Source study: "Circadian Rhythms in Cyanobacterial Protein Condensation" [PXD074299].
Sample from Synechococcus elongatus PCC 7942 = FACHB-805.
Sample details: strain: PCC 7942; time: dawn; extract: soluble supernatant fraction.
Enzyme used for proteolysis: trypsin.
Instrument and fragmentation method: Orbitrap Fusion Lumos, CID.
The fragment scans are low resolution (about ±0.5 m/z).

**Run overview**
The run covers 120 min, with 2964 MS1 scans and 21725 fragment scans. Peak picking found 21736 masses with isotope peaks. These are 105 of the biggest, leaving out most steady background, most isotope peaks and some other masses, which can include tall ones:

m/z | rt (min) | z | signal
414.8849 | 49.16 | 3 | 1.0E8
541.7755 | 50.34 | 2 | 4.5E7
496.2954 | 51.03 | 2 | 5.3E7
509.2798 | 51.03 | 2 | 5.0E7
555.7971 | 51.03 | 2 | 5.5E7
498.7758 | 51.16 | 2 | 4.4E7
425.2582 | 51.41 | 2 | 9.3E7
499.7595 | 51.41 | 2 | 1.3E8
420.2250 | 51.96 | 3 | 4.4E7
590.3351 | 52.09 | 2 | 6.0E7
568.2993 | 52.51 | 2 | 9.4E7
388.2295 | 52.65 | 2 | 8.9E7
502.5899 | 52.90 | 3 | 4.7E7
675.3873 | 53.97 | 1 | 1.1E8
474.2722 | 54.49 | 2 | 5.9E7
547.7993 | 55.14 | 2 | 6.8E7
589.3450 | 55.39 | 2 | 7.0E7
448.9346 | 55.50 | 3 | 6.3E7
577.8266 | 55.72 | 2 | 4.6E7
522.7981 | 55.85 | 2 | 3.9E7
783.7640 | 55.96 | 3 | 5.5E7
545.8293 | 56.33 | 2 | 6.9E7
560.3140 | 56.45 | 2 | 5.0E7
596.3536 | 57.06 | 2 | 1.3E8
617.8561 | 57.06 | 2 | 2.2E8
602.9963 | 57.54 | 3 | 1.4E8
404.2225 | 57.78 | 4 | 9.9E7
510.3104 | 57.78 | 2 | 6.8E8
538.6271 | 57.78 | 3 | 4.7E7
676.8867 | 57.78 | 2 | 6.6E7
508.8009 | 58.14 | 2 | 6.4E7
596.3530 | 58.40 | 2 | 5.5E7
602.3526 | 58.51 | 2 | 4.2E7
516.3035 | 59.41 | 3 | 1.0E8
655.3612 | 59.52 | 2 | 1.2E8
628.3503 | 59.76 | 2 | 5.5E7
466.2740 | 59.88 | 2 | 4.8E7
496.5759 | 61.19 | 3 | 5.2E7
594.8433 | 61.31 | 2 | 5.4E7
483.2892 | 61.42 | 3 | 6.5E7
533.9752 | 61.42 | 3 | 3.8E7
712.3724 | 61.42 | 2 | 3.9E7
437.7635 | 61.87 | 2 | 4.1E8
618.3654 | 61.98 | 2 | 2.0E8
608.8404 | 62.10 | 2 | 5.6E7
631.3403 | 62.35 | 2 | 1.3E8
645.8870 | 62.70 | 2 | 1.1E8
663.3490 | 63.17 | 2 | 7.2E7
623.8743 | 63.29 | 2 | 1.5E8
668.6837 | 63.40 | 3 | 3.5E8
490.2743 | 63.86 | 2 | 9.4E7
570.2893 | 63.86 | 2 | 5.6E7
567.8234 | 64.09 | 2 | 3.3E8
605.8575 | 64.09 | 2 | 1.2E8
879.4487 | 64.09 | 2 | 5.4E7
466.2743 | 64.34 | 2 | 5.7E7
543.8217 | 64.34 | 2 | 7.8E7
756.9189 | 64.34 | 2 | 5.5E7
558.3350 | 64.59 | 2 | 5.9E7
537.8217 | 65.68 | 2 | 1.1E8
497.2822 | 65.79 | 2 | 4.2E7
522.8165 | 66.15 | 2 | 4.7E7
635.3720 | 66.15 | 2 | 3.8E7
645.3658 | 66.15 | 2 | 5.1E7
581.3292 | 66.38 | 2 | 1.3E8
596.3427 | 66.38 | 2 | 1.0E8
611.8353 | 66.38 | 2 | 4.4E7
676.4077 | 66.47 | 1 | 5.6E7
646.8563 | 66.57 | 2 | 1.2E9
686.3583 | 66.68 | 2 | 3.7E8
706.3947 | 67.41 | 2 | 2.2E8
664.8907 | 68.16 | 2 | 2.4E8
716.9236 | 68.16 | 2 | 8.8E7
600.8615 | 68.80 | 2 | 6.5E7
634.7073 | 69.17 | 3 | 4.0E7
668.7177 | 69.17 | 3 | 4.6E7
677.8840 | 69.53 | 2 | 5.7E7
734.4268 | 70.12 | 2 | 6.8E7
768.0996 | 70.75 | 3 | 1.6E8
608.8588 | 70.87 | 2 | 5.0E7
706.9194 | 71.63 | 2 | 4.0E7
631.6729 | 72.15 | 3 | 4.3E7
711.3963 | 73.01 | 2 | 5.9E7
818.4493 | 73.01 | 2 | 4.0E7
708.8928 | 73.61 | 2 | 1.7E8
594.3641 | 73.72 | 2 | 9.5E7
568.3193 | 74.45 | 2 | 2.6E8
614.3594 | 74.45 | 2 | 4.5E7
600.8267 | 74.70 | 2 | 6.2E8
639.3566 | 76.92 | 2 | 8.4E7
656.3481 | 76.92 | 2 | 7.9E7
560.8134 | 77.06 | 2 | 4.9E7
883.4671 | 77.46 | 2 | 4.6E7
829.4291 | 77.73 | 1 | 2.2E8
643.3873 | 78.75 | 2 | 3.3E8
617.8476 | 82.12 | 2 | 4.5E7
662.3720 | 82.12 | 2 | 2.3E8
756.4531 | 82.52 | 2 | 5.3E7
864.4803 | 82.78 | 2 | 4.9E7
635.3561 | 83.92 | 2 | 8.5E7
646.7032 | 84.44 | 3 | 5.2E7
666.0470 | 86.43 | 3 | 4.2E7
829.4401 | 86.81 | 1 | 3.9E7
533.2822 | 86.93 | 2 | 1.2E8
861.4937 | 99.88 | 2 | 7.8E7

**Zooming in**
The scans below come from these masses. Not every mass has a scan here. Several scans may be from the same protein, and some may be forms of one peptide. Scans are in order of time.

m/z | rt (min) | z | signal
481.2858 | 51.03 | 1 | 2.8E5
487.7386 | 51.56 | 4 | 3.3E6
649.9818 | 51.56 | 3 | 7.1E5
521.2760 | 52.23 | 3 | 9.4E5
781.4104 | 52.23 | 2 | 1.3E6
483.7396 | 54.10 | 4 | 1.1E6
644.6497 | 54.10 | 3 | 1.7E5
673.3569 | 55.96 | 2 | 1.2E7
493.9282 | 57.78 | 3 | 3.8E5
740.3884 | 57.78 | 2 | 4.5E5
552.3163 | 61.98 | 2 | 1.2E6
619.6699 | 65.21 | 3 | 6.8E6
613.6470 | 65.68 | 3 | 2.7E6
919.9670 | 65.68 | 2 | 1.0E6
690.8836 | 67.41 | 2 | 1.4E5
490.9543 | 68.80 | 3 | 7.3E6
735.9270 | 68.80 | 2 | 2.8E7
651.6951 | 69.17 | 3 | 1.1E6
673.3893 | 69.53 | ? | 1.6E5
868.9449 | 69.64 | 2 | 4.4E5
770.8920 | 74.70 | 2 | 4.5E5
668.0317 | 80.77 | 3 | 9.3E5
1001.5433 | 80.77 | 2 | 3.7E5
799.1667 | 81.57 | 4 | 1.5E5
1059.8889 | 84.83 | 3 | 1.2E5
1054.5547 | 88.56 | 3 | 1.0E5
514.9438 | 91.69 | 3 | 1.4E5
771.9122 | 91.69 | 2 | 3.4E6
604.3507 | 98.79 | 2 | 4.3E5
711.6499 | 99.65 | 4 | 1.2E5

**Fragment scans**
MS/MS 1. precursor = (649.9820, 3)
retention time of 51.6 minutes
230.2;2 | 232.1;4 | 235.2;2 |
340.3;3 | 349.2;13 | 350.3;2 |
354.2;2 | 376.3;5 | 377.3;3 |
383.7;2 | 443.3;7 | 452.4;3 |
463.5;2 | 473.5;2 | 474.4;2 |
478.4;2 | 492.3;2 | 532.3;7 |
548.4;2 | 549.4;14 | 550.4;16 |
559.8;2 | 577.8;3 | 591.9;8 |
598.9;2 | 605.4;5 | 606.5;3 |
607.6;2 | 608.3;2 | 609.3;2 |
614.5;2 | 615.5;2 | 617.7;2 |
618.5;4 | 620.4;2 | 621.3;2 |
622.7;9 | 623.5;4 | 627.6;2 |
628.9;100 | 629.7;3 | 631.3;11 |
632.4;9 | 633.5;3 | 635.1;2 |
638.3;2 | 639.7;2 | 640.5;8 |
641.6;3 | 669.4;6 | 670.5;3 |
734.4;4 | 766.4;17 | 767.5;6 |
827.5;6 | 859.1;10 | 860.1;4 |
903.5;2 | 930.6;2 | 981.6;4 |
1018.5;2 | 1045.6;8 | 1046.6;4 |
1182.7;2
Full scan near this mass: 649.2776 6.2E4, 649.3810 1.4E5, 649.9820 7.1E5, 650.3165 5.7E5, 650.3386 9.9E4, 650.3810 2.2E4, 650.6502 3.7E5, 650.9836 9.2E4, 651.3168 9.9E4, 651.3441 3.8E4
Fragment annotation: 232.1 [y2 +GR] | 532.3 [y6] | 669.4 [y7 +H] | 766.4 [y8 +P] | 383.7 [y8^2] | 903.5 [y9 +H] | 452.4 [y9^2] | 1018.5 [y10 +D] | 620.4 [b4] | 734.4 [b5 +N] | 930.6 [b7 +PV] | 1045.6 [b8 +D] | 1182.7 [b9 +H] | 591.9 [b9^2] | 640.5 [b10^2 +P] | 859.1 [b15^2] | 550.4 [y11-H2O^2] | 598.9 [y12-H2O^2] | 631.3 [b10-H2O^2] | 767.5 [y8+i] | 1046.6 [b8+i]
Best hit: (tmt)-GSVM(ox)NPVDHPHGGGEGR
Confidence: 0.99
Other candidates: none

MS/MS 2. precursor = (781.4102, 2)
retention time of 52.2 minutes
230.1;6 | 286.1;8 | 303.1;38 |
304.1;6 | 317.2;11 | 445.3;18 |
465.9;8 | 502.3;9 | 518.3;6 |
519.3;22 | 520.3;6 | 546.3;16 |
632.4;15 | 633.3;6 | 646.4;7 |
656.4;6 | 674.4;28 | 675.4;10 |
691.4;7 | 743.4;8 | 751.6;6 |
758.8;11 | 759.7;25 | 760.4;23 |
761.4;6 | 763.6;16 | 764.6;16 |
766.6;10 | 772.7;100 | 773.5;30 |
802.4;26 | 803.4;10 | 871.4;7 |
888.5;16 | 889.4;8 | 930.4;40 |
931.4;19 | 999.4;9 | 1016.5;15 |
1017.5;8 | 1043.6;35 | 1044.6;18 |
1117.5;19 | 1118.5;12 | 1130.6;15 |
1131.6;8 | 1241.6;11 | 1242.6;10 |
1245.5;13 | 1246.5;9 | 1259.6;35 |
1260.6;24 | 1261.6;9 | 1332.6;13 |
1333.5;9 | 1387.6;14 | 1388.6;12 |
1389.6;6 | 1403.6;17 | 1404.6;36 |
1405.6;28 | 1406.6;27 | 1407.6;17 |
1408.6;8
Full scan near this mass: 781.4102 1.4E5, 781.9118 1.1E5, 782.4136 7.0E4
Fragment annotation: 303.1 [y2 +QR] | 519.3 [y4 +SE] | 632.4 [y5 +L] | 760.4 [y6 +Q] | 888.5 [y7 +Q] | 1016.5 [y8 +Q] | 1117.5 [y9 +T] | 1245.5 [y10 +Q] | 317.2 [b1 +(tmt)-S] | 445.3 [b2 +Q] | 546.3 [b3 +T] | 674.4 [b4 +Q] | 802.4 [b5 +Q] | 930.4 [b6 +Q] | 1043.6 [b7 +L] | 1130.6 [b8 +S] | 1259.6 [b9 +E] | 1387.6 [b10 +Q] | 286.1 [y2-NH3] | 502.3 [y4-NH3] | 743.4 [y6-NH3] | 871.4 [y7-NH3] | 999.4 [y8-NH3] | 656.4 [b4-H2O] | 1241.6 [b9-H2O] | 518.3 [a3] | 646.4 [a4] | 772.7 [precursor-H2O^2] | 520.3 [y4+i] | 633.3 [y5+i] | 675.4 [b4+i] | 761.4 [y6+i] | 803.4 [b5+i] | 889.4 [y7+i] | 931.4 [b6+i] | 1017.5 [y8+i] | 1044.6 [b7+i] | 1118.5 [y9+i] | 1131.6 [b8+i] | 1242.6 [b9-H2O+i] | 1246.5 [y10+i] | 1260.6 [b9+i] | 1388.6 [b10+i]
Best hit: (tmt)-SQTQQQLSEQR
Confidence: 0.99
Other candidates: none

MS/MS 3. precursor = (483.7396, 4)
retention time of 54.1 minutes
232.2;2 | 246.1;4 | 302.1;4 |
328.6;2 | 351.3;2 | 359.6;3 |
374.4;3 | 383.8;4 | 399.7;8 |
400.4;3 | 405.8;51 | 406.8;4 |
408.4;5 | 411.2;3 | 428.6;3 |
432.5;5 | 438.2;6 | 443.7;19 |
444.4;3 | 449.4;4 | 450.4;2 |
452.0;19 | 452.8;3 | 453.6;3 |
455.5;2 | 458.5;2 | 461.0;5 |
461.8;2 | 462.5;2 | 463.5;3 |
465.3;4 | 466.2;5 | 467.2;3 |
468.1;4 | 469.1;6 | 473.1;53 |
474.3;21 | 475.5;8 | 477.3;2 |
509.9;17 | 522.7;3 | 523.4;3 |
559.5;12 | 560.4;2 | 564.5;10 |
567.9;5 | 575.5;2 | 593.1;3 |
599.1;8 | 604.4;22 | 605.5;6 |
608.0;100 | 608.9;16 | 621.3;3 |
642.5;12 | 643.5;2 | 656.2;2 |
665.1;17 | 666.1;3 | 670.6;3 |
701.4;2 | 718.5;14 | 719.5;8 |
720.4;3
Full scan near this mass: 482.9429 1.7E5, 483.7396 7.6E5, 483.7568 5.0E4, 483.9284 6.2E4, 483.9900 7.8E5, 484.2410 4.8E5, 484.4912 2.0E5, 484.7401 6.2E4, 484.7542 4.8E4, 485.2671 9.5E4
Compared with scan 1, this peptide measures about 15.99 Da lighter. Recurring here: that scan's y2. Moved by the same mass: scan 1's b4 to 604.4, b5 to 718.5.
Fragment annotation: 232.2 [y2 +GR] | 509.9 [y10^2] | 559.5 [y11^2 +V] | 608.0 [y12^2 +P] | 405.8 [y12^3] | 665.1 [y13^2 +N] | 473.1 [b3 +(tmt)-GSV] | 604.4 [b4 +M] | 718.5 [b5 +N] | 605.5 [b4+i] | 719.5 [b5+i]
Best hit: (tmt)-GSVMNPVDHPHGGGEGR
Confidence: 0.99
Other candidates: none

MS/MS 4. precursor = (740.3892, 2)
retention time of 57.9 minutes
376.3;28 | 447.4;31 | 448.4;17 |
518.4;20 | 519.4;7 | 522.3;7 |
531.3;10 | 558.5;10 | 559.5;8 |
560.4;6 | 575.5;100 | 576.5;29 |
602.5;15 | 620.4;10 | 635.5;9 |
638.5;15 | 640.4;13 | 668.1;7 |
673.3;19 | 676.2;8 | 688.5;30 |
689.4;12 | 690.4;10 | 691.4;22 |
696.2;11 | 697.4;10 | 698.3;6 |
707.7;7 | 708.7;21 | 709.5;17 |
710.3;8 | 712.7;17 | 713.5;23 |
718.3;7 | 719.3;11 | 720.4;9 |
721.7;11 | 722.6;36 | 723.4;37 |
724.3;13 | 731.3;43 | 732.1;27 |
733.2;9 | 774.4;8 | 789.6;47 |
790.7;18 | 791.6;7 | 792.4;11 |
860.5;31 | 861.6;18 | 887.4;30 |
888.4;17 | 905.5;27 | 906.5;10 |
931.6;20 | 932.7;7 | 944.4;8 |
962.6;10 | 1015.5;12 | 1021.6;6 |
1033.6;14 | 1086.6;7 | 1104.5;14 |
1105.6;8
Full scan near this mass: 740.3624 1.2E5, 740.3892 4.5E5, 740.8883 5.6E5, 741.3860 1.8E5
Fragment annotation: 376.3 [y1 +K(tmt)] | 447.4 [y2 +A] | 518.4 [y3 +A] | 575.5 [y4 +G] | 688.5 [y5 +L] | 789.6 [y6 +T] | 860.5 [y7 +A] | 931.6 [y8 +A] | 620.4 [b7] | 691.4 [b8 +A] | 792.4 [b9 +T] | 905.5 [b10 +L] | 962.6 [b11 +G] | 1033.6 [b12 +A] | 1104.5 [b13 +A] | 531.3 [b6-H2O] | 673.3 [b8-H2O] | 774.4 [b9-H2O] | 887.4 [b10-H2O] | 944.4 [b11-H2O] | 1015.5 [b12-H2O] | 1086.6 [b13-H2O] | 731.3 [precursor-H2O^2] | 519.4 [y3+i] | 576.5 [y4+i] | 689.4 [y5+i] | 790.7 [y6+i] | 861.6 [y7+i] | 888.4 [b10-H2O+i] | 906.5 [b10+i] | 932.7 [y8+i] | 1105.6 [b13+i]
Best hit: TDM(ox)GGAAATLGAAK(tmt)
Confidence: 0.99
Other candidates: none

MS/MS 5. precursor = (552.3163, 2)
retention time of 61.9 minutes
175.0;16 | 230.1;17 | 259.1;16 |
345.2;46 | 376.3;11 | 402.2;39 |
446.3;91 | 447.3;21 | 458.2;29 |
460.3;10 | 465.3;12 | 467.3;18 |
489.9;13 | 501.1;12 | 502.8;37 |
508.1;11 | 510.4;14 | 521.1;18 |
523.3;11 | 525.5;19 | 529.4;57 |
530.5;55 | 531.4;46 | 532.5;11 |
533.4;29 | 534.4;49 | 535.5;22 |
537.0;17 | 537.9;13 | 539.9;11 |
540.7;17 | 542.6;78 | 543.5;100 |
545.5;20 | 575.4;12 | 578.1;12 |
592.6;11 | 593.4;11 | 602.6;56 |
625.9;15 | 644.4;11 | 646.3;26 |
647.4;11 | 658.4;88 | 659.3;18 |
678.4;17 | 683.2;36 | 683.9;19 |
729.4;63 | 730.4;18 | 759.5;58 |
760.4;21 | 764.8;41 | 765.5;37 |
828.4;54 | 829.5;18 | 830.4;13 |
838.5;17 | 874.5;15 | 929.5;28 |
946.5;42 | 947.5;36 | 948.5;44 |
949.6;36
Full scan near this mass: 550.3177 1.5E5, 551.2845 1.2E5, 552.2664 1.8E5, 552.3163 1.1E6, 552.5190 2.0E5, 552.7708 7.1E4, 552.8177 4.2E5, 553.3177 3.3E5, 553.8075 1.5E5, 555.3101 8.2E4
Fragment annotation: 175.0 [y1 +R] | 446.3 [y4 +AVT] | 575.4 [y5 +E] | 646.3 [y6 +A] | 759.5 [y7 +L] | 345.2 [b1 +(tmt)-D] | 458.2 [b2 +L] | 529.4 [b3 +A] | 658.4 [b4 +E] | 729.4 [b5 +A] | 828.4 [b6 +V] | 929.5 [b7 +T] | 259.1 [y2-NH3] | 543.5 [precursor-H2O^2] | 447.3 [y4+i] | 647.4 [y6+i] | 659.3 [b4+i] | 730.4 [b5+i] | 760.4 [y7+i] | 829.5 [b6+i]
Best hit: (tmt)-DLAEAVTR
Confidence: 0.99
Other candidates: none

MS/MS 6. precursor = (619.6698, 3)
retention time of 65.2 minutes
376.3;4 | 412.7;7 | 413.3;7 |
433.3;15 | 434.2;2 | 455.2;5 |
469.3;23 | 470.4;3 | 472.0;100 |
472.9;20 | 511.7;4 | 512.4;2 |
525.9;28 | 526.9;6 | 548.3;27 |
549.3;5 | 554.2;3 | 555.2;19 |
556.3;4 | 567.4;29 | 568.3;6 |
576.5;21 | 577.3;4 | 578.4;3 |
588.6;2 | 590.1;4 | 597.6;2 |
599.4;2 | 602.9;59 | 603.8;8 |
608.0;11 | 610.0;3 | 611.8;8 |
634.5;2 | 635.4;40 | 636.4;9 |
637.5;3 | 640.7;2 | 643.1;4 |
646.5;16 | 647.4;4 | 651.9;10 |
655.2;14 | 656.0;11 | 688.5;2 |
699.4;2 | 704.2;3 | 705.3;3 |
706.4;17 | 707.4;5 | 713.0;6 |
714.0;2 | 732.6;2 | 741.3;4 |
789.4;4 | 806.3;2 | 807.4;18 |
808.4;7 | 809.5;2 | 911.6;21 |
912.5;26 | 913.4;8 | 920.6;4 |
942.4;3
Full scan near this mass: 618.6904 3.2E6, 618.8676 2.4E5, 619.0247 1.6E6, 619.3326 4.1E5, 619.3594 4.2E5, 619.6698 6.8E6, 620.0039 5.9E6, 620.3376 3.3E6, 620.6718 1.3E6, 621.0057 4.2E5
Fragment annotation: 376.3 [y1 +K(tmt)] | 433.3 [y2 +G] | 548.3 [y3 +N(deam)] | 635.4 [y4 +S] | 706.4 [y5 +A] | 807.4 [y6 +T] | 920.6 [y7 +L] | 651.9 [y11^2] | 555.2 [b3 +(tmt)-GMH] | 469.3 [b7^2] | 525.9 [b8^2 +L] | 576.5 [b9^2 +T] | 611.8 [b10^2 +A] | 655.2 [b11^2 +S] | 713.0 [b12^2 +N(deam)] | 789.4 [y6-H2O] | 567.4 [b9-H2O^2] | 602.9 [b10-H2O^2] | 646.5 [b11-H2O^2] | 434.2 [y2+i] | 549.3 [y3+i] | 556.3 [b3+i] | 636.4 [y4+i] | 707.4 [y5+i] | 808.4 [y6+i]
Best hit: (tmt)-GMHPGDILTASN(deam)GK(tmt)
Confidence: 0.99
Other candidates: none

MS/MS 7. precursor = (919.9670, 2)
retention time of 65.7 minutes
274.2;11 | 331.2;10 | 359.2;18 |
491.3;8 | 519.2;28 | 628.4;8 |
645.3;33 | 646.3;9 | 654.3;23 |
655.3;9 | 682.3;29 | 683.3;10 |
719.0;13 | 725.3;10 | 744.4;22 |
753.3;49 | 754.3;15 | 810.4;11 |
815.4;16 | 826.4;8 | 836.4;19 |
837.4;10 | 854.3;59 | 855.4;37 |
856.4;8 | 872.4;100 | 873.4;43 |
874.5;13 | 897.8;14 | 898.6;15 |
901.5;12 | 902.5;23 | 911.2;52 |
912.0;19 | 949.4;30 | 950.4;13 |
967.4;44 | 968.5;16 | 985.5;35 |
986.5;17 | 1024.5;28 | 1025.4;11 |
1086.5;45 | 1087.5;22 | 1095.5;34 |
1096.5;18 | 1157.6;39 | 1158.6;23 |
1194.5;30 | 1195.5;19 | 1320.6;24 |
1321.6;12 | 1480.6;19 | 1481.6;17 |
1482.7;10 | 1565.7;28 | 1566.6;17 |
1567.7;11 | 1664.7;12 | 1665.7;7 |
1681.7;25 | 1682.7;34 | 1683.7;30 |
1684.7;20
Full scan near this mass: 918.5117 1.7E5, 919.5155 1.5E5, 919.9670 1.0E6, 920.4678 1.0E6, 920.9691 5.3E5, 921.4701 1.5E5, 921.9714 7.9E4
Fragment annotation: 274.2 [y2 +VR] | 645.3 [y6] | 744.4 [y7 +V] | 815.4 [y8 +A] | 872.4 [y9 +G] | 985.5 [y10 +I] | 1086.5 [y11 +T] | 1157.6 [y12 +A] | 1320.6 [y13 +Y] | 1480.6 [y14 +C(cam)] | 359.2 [b1 +(tmt)-E] | 519.2 [b2 +C(cam)] | 682.3 [b3 +Y] | 753.3 [b4 +A] | 854.3 [b5 +T] | 967.4 [b6 +I] | 1024.5 [b7 +G] | 1095.5 [b8 +A] | 1194.5 [b9 +V] | 1565.7 [b13] | 1664.7 [b14 +V] | 836.4 [b5-H2O] | 949.4 [b6-H2O] | 331.2 [a1] | 491.3 [a2] | 654.3 [a3] | 725.3 [a4] | 826.4 [a5] | 911.2 [precursor-H2O^2] | 646.3 [y6+i] | 683.3 [b3+i] | 754.3 [b4+i] | 837.4 [b5-H2O+i] | 855.4 [b5+i] | 873.4 [y9+i] | 950.4 [b6-H2O+i] | 986.5 [y10+i] | 1025.4 [b7+i] | 1087.5 [y11+i] | 1096.5 [b8+i] | 1158.6 [y12+i] | 1195.5 [b9+i] | 1321.6 [y13+i] | 1481.6 [y14+i] | 1566.6 [b13+i] | 1665.7 [b14+i]
Best hit: (tmt)-EC(cam)YATIGAVGNAEVR
Confidence: 0.99
Other candidates: none

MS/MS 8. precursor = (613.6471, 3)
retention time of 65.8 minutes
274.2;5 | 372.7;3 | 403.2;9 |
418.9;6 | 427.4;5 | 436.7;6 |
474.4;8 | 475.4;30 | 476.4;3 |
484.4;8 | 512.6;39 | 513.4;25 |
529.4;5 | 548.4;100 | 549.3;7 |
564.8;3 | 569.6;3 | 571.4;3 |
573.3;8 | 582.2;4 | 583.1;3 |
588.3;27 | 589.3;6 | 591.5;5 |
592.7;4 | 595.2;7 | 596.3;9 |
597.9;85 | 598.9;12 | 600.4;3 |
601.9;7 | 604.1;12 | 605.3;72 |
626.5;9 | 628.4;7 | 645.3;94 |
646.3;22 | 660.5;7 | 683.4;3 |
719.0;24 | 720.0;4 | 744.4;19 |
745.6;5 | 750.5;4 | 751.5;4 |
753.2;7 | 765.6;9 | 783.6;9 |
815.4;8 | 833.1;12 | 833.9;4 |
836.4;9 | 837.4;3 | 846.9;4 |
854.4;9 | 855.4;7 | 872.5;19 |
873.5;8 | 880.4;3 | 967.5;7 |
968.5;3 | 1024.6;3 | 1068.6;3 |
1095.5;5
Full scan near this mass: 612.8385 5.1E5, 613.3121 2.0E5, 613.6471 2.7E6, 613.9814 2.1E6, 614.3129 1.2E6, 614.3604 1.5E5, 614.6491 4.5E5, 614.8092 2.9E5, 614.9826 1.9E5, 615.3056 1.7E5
Same neutral mass as scan 7, at another charge and at about the same time. The peaks in common include scan 7's b5, b7, b8, y2, y6, y7, y8 and y9.
Fragment annotation: 274.2 [y2 +VR] | 403.2 [y3 +E] | 474.4 [y4 +A] | 588.3 [y5 +N] | 645.3 [y6 +G] | 744.4 [y7 +V] | 372.7 [y7^2] | 815.4 [y8 +A] | 872.5 [y9 +G] | 436.7 [y9^2] | 854.4 [b5] | 1024.6 [b7 +IG] | 512.6 [b7^2] | 1095.5 [b8 +A] | 548.4 [b8^2] | 597.9 [b9^2 +V] | 626.5 [b10^2 +G] | 683.4 [b11^2 +N] | 719.0 [b12^2 +A] | 783.6 [b13^2 +E] | 833.1 [b14^2 +V] | 836.4 [b5-H2O] | 484.4 [y10-H2O^2 or b6^2] | 589.3 [y5+i] | 646.3 [y6+i] | 745.6 [y7+i] | 837.4 [b5-H2O+i] | 873.5 [y9+i]
Best hit: (tmt)-EC(cam)YATIGAVGNAEVR
Confidence: 0.99
Other candidates: none

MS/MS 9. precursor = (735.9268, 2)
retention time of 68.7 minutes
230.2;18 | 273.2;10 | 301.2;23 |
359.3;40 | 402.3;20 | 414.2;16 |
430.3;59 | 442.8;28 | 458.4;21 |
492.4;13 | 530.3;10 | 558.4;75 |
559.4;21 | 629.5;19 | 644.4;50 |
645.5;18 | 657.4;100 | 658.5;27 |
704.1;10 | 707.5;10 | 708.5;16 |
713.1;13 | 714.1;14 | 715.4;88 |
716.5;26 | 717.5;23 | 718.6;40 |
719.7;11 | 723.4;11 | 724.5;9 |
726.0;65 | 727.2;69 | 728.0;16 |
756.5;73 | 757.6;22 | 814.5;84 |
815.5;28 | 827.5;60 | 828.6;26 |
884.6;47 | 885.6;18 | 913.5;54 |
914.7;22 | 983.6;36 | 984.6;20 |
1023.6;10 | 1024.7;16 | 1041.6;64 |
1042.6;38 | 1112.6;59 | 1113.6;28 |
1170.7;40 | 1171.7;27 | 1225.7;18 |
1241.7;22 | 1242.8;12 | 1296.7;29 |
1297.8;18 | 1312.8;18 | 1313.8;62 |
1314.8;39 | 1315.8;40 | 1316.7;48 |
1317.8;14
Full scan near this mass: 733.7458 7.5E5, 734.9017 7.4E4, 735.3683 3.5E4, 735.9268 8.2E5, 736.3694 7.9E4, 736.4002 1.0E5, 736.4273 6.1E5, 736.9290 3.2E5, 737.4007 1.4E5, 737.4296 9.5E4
Fragment annotation: 359.3 [y3 +LAR] | 644.4 [y6 +GVE] | 715.4 [y7 +A] | 814.5 [y8 +V] | 913.5 [y9 +V] | 1041.6 [y10 +Q] | 1170.7 [y11 +E] | 301.2 [b1 +(tmt)-A] | 430.3 [b2 +E] | 558.4 [b3 +Q] | 657.4 [b4 +V] | 756.5 [b5 +V] | 827.5 [b6 +A] | 884.6 [b7 +G] | 983.6 [b8 +V] | 1112.6 [b9 +E] | 1225.7 [b10 +L] | 1296.7 [b11 +A] | 1024.7 [y10-NH3] | 273.2 [a1] | 402.3 [a2] | 530.3 [a3] | 629.5 [a4] | 727.2 [precursor-H2O^2] | 559.4 [b3+i] | 645.5 [y6+i] | 658.5 [b4+i] | 716.5 [y7+i] | 757.6 [b5+i] | 815.5 [y8+i] | 828.6 [b6+i] | 885.6 [b7+i] | 914.7 [y9+i] | 984.6 [b8+i] | 1042.6 [y10+i] | 1113.6 [b9+i] | 1171.7 [y11+i] | 1297.8 [b11+i]
Best hit: (tmt)-AEQVVAGVELAR
Confidence: 0.99
Other candidates: none

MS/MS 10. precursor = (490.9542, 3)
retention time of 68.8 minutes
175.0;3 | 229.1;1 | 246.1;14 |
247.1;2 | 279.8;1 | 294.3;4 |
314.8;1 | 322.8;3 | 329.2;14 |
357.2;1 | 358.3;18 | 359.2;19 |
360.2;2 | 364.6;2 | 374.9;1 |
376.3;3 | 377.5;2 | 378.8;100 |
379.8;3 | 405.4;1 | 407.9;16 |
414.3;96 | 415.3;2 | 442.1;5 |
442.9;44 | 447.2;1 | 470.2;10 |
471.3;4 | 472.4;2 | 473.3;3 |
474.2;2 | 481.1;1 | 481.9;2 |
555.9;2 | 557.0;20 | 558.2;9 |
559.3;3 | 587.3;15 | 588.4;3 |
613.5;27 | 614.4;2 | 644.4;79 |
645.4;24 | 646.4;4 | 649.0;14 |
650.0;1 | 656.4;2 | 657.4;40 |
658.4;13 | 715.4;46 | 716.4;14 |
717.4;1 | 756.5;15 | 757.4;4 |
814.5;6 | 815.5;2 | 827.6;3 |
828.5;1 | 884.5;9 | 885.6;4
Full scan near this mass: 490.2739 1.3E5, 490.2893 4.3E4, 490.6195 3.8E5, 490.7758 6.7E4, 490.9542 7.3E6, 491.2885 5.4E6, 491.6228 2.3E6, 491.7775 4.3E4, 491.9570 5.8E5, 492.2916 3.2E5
The same neutral mass as scan 9, at another charge and at about the same time. Recurring here: that scan's b4, b5, b6, b7, y3, y6, y7 and y8.
Fragment annotation: 175.0 [y1 +R] | 246.1 [y2 +A] | 359.2 [y3 +L] | 587.3 [y5 +VE] | 294.3 [y5^2] | 644.4 [y6 +G] | 322.8 [y6^2] | 715.4 [y7 +A] | 358.3 [y7^2] | 814.5 [y8 +V] | 407.9 [y8^2] | 657.4 [b4] | 329.2 [b4^2] | 756.5 [b5 +V] | 378.8 [b5^2] | 827.6 [b6 +A] | 414.3 [b6^2] | 884.5 [b7 +G] | 442.9 [b7^2] | 557.0 [b9^2 +VE] | 613.5 [b10^2 +L] | 649.0 [b11^2 +A] | 470.2 [y4-H2O] | 360.2 [y3+i] | 588.4 [y5+i] | 645.4 [y6+i] | 658.4 [b4+i] | 716.4 [y7+i] | 757.4 [b5+i] | 815.5 [y8+i] | 828.5 [b6+i] | 885.6 [b7+i]
Best hit: (tmt)-AEQVVAGVELAR
Confidence: 0.99
Other candidates: none

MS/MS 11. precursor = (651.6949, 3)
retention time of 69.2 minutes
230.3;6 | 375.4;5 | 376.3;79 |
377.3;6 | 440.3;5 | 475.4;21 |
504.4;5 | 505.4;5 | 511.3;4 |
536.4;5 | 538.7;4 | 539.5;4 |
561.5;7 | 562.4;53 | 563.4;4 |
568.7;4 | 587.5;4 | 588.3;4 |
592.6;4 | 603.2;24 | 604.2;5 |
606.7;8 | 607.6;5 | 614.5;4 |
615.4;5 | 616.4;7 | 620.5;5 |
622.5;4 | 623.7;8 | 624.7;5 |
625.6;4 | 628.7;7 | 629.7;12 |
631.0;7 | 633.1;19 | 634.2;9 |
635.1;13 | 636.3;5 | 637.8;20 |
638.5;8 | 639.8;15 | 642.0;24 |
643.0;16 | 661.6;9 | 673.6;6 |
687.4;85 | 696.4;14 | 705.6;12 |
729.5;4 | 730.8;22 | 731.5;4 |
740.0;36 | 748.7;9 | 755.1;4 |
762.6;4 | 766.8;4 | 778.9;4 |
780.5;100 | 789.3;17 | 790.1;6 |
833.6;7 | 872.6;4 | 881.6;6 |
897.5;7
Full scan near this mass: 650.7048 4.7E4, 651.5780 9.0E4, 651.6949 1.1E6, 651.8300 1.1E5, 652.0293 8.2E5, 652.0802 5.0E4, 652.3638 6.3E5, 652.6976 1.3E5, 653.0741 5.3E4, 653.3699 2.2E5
Fragment annotation: 376.3 [y1 +K(tmt)] | 475.4 [y2 +V] | 562.4 [y3 +S] | 661.6 [y4 +V] | 748.7 [y5 +S] | 789.3 [y13^2] | 592.6 [b3 +(tmt)-FQS] | 705.6 [b4 +I] | 762.6 [b5 +G] | 833.6 [b6 +A] | 696.4 [b11^2] | 740.0 [b12^2 +S] | 687.4 [b11-H2O^2 or b4-H2O] | 563.4 [y3+i]
Best hit: (tmt)-FQSIGADQESVSVK(tmt)
Confidence: 0.99
Other candidates: none

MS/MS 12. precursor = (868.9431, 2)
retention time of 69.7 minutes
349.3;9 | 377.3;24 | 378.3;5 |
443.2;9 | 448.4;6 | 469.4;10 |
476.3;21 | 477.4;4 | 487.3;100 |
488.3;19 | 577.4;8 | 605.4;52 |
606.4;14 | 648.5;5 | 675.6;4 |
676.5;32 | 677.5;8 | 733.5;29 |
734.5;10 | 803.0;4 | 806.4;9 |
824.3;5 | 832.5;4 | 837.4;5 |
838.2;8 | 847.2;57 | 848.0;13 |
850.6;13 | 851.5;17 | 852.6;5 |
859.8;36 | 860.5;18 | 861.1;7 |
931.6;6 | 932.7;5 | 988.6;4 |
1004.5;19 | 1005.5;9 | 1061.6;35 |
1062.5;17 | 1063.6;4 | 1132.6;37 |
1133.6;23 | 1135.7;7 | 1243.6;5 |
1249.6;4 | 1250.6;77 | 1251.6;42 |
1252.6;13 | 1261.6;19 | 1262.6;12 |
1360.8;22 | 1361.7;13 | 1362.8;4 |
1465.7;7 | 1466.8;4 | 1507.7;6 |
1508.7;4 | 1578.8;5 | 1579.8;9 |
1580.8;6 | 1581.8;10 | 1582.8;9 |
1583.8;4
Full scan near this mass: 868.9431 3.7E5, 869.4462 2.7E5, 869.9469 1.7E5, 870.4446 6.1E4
Fragment annotation: 487.3 [y5] | 806.4 [y8 +GFD] | 1004.5 [y10 +PT] | 1061.6 [y11 +G] | 1132.6 [y12 +A] | 1261.6 [y13 +E] | 1360.8 [y14 +V] | 377.3 [b1 +(tmt)-F] | 476.3 [b2 +V] | 605.4 [b3 +E] | 676.5 [b4 +A] | 733.5 [b5 +G] | 931.6 [b7 +PT] | 988.6 [b8 +G] | 1135.7 [b9 +F] | 1250.6 [b10 +D] | 1465.7 [b13 +GGT] | 469.4 [y5-H2O] | 1243.6 [y13-H2O] | 349.3 [a1] | 448.4 [a2] | 577.4 [a3] | 648.5 [a4] | 859.8 [precursor-H2O^2] | 378.3 [b1+i] | 477.4 [b2+i] | 488.3 [y5+i] | 606.4 [b3+i] | 677.5 [b4+i] | 734.5 [b5+i] | 1005.5 [y10+i] | 1062.5 [y11+i] | 1133.6 [y12+i] | 1251.6 [b10+i] | 1262.6 [y13+i] | 1361.7 [y14+i] | 1466.8 [b13+i]
Best hit: (tmt)-FVEAGPTGFDGGTPR
Confidence: 0.99
Other candidates: none

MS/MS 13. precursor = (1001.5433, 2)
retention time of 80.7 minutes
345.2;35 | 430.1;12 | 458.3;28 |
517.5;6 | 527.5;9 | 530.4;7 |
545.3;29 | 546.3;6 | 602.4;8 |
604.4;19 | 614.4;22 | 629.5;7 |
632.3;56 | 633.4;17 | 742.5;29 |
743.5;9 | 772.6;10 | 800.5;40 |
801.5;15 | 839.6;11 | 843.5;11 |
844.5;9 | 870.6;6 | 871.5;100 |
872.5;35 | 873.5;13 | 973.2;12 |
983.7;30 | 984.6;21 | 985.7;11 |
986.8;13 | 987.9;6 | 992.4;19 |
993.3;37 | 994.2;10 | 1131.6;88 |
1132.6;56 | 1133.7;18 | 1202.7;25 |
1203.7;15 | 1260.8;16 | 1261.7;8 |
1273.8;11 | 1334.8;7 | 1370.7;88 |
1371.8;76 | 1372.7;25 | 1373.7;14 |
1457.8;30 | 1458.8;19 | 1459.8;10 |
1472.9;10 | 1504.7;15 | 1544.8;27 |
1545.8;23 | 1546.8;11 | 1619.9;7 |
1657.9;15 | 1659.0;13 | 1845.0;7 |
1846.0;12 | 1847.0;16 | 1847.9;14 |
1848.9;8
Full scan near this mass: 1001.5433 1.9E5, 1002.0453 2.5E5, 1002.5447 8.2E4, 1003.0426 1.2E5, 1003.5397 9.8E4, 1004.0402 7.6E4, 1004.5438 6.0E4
Fragment annotation: 530.4 [y4] | 629.5 [y5 +V] | 742.5 [y6 +L] | 1131.6 [y9 +PYE] | 1202.7 [y10 +A] | 1273.8 [y11 +A] | 1370.7 [y12 +P] | 1457.8 [y13 +S] | 1544.8 [y14 +S] | 1657.9 [y15 +L] | 345.2 [b1 +(tmt)-D] | 458.3 [b2 +L] | 545.3 [b3 +S] | 632.3 [b4 +S] | 800.5 [b6 +PA] | 1472.9 [b12] | 527.5 [b3-H2O] | 614.4 [b4-H2O] | 517.5 [a3] | 604.4 [a4] | 843.5 [a7] | 871.5 [y7 or b7] | 992.4 [precursor-H2O^2] | 546.3 [b3+i] | 633.4 [b4+i] | 743.5 [y6+i] | 801.5 [b6+i] | 1132.6 [y9+i] | 1203.7 [y10+i] | 1371.8 [y12+i] | 1458.8 [y13+i] | 1545.8 [y14+i] | 1659.0 [y15+i]
Best hit: (tmt)-DLSSPAAPYELVNQLR
Confidence: 0.99
Other candidates: none

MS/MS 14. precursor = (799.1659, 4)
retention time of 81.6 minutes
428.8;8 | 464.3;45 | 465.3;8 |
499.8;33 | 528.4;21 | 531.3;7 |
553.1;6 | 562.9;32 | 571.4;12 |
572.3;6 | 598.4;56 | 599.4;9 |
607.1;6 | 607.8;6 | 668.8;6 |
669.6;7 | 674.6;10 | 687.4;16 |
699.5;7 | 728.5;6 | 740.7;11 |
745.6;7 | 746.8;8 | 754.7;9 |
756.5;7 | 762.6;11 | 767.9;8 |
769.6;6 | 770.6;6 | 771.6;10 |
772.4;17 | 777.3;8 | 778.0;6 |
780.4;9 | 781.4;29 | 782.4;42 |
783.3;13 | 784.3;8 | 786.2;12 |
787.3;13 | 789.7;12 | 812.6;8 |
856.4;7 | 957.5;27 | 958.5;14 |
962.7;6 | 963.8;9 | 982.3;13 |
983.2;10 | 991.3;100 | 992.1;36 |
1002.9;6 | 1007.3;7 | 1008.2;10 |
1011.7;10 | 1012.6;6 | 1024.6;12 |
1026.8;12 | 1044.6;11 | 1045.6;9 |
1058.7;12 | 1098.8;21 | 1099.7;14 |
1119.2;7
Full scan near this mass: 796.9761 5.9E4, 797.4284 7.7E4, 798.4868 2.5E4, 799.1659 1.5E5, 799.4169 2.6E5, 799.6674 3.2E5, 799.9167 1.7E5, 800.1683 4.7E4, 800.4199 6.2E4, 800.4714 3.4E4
Fragment annotation: 531.3 [y5] | 745.6 [y7 +TI] | 957.5 [y9 +PD] | 1044.6 [y10 +S] | 786.2 [y15^2] | 991.3 [y19^2] | 1026.8 [y20^2 +A] | 1098.8 [y22^2 +GS] | 856.4 [b5] | 464.3 [b6^2 +A] | 499.8 [b7^2 +A] | 812.6 [b14^2] | 1011.7 [b18^2] | 1119.2 [b20^2 +QS] | 958.5 [y9+i]
Best hit: (tmt)-M(ox)M(ox)GFQAAGSAPLVTGEIVQSPDTIATAIR
Confidence: 0.90
Other candidates: none

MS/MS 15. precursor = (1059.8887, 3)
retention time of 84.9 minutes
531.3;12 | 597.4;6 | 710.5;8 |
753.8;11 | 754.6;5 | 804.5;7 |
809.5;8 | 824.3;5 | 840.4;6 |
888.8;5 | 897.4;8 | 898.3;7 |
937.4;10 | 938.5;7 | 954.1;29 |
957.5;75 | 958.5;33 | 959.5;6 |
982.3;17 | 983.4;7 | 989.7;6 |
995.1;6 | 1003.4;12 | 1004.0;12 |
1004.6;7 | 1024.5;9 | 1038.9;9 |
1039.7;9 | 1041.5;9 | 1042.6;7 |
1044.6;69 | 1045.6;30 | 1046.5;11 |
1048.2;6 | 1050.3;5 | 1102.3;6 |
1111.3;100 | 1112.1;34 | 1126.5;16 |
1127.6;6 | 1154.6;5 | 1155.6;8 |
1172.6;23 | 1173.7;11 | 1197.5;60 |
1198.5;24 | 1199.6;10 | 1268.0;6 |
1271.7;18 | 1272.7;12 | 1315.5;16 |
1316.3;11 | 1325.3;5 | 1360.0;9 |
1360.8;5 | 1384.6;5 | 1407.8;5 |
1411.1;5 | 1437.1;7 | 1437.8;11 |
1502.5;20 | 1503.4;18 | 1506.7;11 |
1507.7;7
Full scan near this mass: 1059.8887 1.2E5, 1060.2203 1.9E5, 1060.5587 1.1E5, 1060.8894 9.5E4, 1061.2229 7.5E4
Relative to scan 14, the neutral mass is about 15.99 Da lighter. The peaks in common include that scan's y5, y9 and y10. Moved by the same mass, divided by the ion's charge: scan 14's b5 to 840.4, b14^2 to 804.5, b18^2 to 1003.4, b20^2 to 1111.3.
Fragment annotation: 531.3 [y5] | 957.5 [y9] | 1044.6 [y10 +S] | 1172.6 [y11 +Q] | 1271.7 [y12 +V] | 1384.6 [y13 +I] | 840.4 [b5] | 982.3 [b7 +AA] | 1126.5 [b9 +GS] | 1197.5 [b10 +A] | 1407.8 [b12 +PL] | 1506.7 [b13 +V] | 804.5 [b14^2 +T] | 897.4 [b16^2 +GE] | 954.1 [b17^2 +I] | 1003.4 [b18^2 +V] | 1111.3 [b20^2 +QS] | 1360.0 [b25^2] | 1502.5 [b28^2 +TAI] | 1154.6 [y11-H2O] | 1155.6 [y11-NH3] | 958.5 [y9+i] | 983.4 [b7+i] | 1045.6 [y10+i] | 1127.6 [b9+i] | 1173.7 [y11+i] | 1198.5 [b10+i] | 1272.7 [y12+i] | 1507.7 [b13+i]
Best hit: (tmt)-MM(ox)GFQAAGSAPLVTGEIVQSPDTIATAIR
Confidence: 0.55
Other candidates: (tmt)-M(ox)MGFQAAGSAPLVTGEIVQSPDTIATAIR (0.30)

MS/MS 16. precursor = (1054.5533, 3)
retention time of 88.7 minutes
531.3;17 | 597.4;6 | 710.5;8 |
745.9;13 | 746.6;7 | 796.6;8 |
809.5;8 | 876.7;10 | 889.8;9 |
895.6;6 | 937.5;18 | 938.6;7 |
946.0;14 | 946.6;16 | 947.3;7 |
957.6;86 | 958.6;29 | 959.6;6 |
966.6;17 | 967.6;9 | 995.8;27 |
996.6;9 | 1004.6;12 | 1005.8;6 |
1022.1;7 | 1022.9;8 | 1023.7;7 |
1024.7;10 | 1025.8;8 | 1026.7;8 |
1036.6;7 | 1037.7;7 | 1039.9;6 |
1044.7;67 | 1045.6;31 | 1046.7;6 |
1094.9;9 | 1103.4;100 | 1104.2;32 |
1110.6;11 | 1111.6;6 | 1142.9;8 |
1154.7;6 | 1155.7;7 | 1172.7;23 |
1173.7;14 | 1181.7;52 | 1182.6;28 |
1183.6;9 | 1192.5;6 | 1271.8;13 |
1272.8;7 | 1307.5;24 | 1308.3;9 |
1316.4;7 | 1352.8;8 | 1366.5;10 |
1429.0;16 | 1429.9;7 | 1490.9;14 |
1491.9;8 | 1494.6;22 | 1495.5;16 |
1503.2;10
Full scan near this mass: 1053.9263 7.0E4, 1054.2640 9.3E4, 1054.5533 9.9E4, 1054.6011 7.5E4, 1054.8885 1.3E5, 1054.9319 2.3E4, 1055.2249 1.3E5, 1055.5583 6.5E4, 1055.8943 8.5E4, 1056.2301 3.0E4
Compared with scan 14, the neutral mass is about 32.00 Da lighter. The peaks in common include that scan's y9 and y10. Moved by the same mass, divided by the ion's charge: that scan's b14^2 to 796.6, b18^2 to 995.8, b20^2 to 1103.4.
Fragment annotation: 957.6 [y9] | 1044.7 [y10 +S] | 1172.7 [y11 +Q] | 1271.8 [y12 +V] | 895.6 [b6] | 966.6 [b7 +A] | 1110.6 [b9 +GS] | 1181.7 [b10 +A] | 1490.9 [b13 +PLV] | 796.6 [b14^2 +T] | 889.8 [b16^2 +GE] | 946.0 [b17^2 +I] | 995.8 [b18^2 +V] | 1103.4 [b20^2 +QS] | 1316.4 [b24^2] | 1494.6 [b28^2] | 1154.7 [y11-H2O] | 1155.7 [y11-NH3] | 1142.9 [b21-H2O^2] | 1429.0 [b27-H2O^2] | 531.3 [y5 or b3-H2O] | 1307.5 [y26^2 or b24-H2O^2] | 958.6 [y9+i] | 967.6 [b7+i] | 1045.6 [y10+i] | 1111.6 [b9+i] | 1173.7 [y11+i] | 1182.6 [b10+i] | 1272.8 [y12+i] | 1491.9 [b13+i]
Best hit: (tmt)-MMGFQAAGSAPLVTGEIVQSPDTIATAIR
Confidence: 0.90
Other candidates: none

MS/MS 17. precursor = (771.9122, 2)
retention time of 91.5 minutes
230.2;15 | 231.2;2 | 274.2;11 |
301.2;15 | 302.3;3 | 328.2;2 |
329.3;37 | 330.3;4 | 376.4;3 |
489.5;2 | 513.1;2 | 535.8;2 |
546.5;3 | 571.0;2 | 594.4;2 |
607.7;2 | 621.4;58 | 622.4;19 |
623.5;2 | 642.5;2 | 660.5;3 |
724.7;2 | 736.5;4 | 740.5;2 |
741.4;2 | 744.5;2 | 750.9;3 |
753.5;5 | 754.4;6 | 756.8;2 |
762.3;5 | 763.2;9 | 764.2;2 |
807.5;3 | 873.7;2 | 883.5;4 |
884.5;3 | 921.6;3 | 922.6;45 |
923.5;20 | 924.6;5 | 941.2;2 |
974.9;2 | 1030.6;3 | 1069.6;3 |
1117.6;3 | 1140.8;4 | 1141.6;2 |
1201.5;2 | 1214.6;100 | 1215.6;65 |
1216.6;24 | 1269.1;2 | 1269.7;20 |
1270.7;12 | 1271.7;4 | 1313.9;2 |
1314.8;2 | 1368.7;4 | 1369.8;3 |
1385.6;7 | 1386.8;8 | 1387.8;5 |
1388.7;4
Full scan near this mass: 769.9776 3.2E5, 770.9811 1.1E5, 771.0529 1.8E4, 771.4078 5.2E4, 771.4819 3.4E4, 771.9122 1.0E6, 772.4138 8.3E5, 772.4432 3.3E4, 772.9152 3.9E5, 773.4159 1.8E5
Fragment annotation: 274.2 [y2 +VR] | 621.4 [y5 +FAE] | 736.5 [y6 +D] | 883.5 [y7 +F] | 1030.6 [y8 +F] | 1117.6 [y9 +S] | 1214.6 [y10 +P] | 329.3 [b1 +(tmt)-V] | 660.5 [b4 +PSF] | 807.5 [b5 +F] | 922.6 [b6 +D] | 1069.6 [b7 +F] | 1140.8 [b8 +A] | 1269.7 [b9 +E] | 1368.7 [b10 +V] | 642.5 [b4-H2O] | 301.2 [a1] | 763.2 [precursor-H2O^2] | 622.4 [y5+i] | 884.5 [y7+i] | 923.5 [b6+i] | 1141.6 [b8+i] | 1215.6 [y10+i] | 1270.7 [b9+i] | 1369.8 [b10+i]
Best hit: (tmt)-VPSFFDFAEVR
Confidence: 0.99
Other candidates: none

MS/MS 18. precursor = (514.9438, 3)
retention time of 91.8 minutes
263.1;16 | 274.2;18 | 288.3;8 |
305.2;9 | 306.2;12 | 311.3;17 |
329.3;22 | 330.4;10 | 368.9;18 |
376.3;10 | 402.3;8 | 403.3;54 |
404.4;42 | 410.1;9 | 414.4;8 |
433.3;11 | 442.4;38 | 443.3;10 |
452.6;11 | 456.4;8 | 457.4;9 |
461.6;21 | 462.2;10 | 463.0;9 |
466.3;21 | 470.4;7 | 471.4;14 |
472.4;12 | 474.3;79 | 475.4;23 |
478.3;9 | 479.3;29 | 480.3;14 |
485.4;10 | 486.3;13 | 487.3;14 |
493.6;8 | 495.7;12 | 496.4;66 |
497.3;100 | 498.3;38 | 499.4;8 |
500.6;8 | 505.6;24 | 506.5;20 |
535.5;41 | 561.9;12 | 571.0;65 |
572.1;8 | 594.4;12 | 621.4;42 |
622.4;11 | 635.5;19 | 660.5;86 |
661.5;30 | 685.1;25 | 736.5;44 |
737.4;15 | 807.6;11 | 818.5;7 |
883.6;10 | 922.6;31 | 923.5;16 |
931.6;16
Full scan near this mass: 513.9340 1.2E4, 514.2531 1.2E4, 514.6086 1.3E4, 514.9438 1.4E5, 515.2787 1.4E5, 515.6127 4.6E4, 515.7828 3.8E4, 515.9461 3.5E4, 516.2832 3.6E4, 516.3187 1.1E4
The same neutral mass as scan 17, in a different charge state and at about the same time. Shared peaks include scan 17's b1, b4, b5, b6, y2, y5, y6 and y7.
Fragment annotation: 274.2 [y2 +VR] | 403.3 [y3 +E] | 474.3 [y4 +A] | 621.4 [y5 +F] | 311.3 [y5^2] | 736.5 [y6 +D] | 368.9 [y6^2] | 883.6 [y7 +F] | 442.4 [y7^2] | 329.3 [b1 +(tmt)-V] | 660.5 [b4 +PSF] | 807.6 [b5 +F] | 922.6 [b6 +D] | 535.5 [b7^2 +F] | 571.0 [b8^2 +A] | 635.5 [b9^2 +E] | 685.1 [b10^2 +V] | 456.4 [y4-H2O] | 485.4 [a3] | 475.4 [y4+i] | 622.4 [y5+i] | 661.5 [b4+i] | 737.4 [y6+i] | 923.5 [b6+i]
Best hit: (tmt)-VPSFFDFAEVR
Confidence: 0.99
Other candidates: none

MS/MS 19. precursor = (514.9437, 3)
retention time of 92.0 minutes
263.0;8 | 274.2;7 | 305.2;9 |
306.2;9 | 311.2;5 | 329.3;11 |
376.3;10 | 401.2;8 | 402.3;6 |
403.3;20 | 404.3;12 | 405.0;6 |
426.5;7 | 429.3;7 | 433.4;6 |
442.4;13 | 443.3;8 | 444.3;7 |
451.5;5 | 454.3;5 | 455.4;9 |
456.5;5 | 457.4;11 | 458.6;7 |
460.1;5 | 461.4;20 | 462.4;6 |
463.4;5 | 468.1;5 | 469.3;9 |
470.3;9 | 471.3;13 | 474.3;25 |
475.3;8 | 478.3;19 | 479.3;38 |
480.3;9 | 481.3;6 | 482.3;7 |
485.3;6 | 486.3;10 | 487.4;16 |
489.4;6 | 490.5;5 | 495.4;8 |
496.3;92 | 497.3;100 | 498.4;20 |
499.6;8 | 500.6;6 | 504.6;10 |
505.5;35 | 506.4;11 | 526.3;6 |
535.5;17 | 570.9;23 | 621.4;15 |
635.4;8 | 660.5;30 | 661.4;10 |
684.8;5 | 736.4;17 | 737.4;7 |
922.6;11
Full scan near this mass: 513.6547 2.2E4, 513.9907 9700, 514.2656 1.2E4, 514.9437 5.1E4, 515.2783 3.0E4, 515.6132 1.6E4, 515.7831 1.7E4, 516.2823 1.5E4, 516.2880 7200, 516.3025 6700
Same precursor as scan 18 and at about the same time. Recurring here: that scan's b9^2, y2, y3, y4, y5, y5^2, y6 and y7^2.
Fragment annotation: 274.2 [y2 +VR] | 403.3 [y3 +E] | 474.3 [y4 +A] | 621.4 [y5 +F] | 311.2 [y5^2] | 736.4 [y6 +D] | 442.4 [y7^2 +F] | 329.3 [b1 +(tmt)-V] | 426.5 [b2 +P] | 660.5 [b4 +SF] | 922.6 [b6 +FD] | 535.5 [b7^2 +F] | 570.9 [b8^2 +A] | 635.4 [b9^2 +E] | 495.4 [b3-H2O] | 526.3 [b7-H2O^2] | 475.3 [y4+i] | 661.4 [b4+i] | 737.4 [y6+i]
Best hit: (tmt)-VPSFFDFAEVR
Confidence: 0.99
Other candidates: none

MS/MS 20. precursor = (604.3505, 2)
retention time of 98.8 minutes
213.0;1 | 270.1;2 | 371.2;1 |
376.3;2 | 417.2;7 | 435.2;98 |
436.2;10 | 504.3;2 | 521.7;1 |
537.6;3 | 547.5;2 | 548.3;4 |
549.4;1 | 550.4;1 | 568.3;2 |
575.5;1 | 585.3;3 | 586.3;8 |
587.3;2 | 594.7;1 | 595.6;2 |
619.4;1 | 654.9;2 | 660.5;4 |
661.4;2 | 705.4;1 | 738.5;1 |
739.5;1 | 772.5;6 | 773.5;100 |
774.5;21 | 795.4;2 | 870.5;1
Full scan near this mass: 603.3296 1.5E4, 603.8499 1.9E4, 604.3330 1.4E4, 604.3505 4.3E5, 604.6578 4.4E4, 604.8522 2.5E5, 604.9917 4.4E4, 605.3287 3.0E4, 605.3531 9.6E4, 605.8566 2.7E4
Fragment annotation: 435.2 [y4] | 548.3 [y5 +I] | 660.5 [b4] | 773.5 [b5 +I] | 417.2 [y4-H2O] | 436.2 [y4+i] | 549.4 [y5+i] | 774.5 [b5+i]
Best hit: (tmt)-AFVLIPDGF
Confidence: 0.98
Other candidates: none

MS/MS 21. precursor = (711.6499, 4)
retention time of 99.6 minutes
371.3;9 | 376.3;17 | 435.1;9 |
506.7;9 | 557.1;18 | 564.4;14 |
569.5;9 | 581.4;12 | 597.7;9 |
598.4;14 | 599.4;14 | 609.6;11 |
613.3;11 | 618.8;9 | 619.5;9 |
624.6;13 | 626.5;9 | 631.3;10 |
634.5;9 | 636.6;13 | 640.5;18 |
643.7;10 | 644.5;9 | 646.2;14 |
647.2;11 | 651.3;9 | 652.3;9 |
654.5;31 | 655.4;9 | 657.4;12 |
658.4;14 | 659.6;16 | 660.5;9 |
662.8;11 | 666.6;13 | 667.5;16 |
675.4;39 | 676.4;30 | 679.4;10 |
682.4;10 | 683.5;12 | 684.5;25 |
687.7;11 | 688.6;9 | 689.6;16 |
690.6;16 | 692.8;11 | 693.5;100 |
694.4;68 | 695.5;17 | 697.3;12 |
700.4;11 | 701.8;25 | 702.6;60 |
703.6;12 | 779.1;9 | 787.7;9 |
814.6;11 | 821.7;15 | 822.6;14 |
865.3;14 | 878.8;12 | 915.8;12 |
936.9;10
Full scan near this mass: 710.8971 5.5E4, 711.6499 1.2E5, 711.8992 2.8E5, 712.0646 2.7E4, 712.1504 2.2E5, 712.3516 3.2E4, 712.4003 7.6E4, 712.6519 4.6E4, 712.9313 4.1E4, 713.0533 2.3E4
Fragment annotation: none
Best hit: unassigned

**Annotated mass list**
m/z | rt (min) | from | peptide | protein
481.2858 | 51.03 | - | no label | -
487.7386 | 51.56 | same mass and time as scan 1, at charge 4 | (tmt)-GSVM(ox)NPVDHPHGGGEGR | rplB
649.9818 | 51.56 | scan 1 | (tmt)-GSVM(ox)NPVDHPHGGGEGR | rplB
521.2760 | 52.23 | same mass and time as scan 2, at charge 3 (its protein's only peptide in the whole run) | (tmt)-SQTQQQLSEQR | Uncharacterized protein (Q31LN3) (rests on one peptide)
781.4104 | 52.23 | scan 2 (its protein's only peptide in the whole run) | (tmt)-SQTQQQLSEQR | Uncharacterized protein (Q31LN3) (rests on one peptide)
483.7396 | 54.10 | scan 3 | (tmt)-GSVMNPVDHPHGGGEGR | rplB
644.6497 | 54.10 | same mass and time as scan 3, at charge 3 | (tmt)-GSVMNPVDHPHGGGEGR | rplB
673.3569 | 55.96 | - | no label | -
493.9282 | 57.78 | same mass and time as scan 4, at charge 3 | TDM(ox)GGAAATLGAAK(tmt) | pepA
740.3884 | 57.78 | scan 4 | TDM(ox)GGAAATLGAAK(tmt) | pepA
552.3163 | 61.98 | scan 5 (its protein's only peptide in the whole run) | (tmt)-DLAEAVTR | Agmatine deiminase (Q31KI7) (rests on one peptide)
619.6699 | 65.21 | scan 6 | (tmt)-GMHPGDILTASN(deam)GK(tmt) | pepA
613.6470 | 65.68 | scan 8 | (tmt)-EC(cam)YATIGAVGNAEVR | rplB
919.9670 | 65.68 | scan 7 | (tmt)-EC(cam)YATIGAVGNAEVR | rplB
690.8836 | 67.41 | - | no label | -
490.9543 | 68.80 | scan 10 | (tmt)-AEQVVAGVELAR | pepA
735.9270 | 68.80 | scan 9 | (tmt)-AEQVVAGVELAR | pepA
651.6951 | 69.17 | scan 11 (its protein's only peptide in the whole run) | (tmt)-FQSIGADQESVSVK(tmt) | Uncharacterized protein SEF0033 (Q8KPR1) (rests on one peptide)
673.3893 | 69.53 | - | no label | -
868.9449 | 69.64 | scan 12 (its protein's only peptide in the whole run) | (tmt)-FVEAGPTGFDGGTPR | DUF4079 domain-containing protein (Q31R22) (rests on one peptide)
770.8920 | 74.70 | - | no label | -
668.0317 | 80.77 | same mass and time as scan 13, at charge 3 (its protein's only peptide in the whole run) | (tmt)-DLSSPAAPYELVNQLR | murA (rests on one peptide)
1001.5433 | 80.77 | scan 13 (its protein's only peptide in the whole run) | (tmt)-DLSSPAAPYELVNQLR | murA (rests on one peptide)
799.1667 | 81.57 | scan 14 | (tmt)-M(ox)M(ox)GFQAAGSAPLVTGEIVQSPDTIATAIR | Threonine synthase (Q31JX7)
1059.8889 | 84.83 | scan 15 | (tmt)-MM(ox)GFQAAGSAPLVTGEIVQSPDTIATAIR (site uncertain) | Threonine synthase (Q31JX7)
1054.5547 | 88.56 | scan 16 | (tmt)-MMGFQAAGSAPLVTGEIVQSPDTIATAIR | Threonine synthase (Q31JX7)
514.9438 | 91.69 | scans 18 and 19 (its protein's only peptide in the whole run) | (tmt)-VPSFFDFAEVR | Probable cell division inhibitor MinD (Q31RR7) (rests on one peptide)
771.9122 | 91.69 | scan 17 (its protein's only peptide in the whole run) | (tmt)-VPSFFDFAEVR | Probable cell division inhibitor MinD (Q31RR7) (rests on one peptide)
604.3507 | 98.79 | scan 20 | (tmt)-AFVLIPDGF | Threonine synthase (Q31JX7)
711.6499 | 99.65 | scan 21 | no label | -

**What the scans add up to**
- Scans 1, 3, 7 and 8: 2 peptides of Large ribosomal subunit protein uL2 (rplB, Q31L10). These scans cover residues 187-201 and 222-238 of its 287 residues.
- Scans 4, 6, 9 and 10: 3 peptides of Probable cytosol aminopeptidase (pepA, O06865). These scans cover residues 166-177, 279-292 and 318-331 of its 486 residues.
- Scans 14, 15, 16 and 20: 2 peptides of Threonine synthase (Synpcc7942_2612, Q31JX7). These scans cover residues 119-127 and 230-258 of its 366 residues.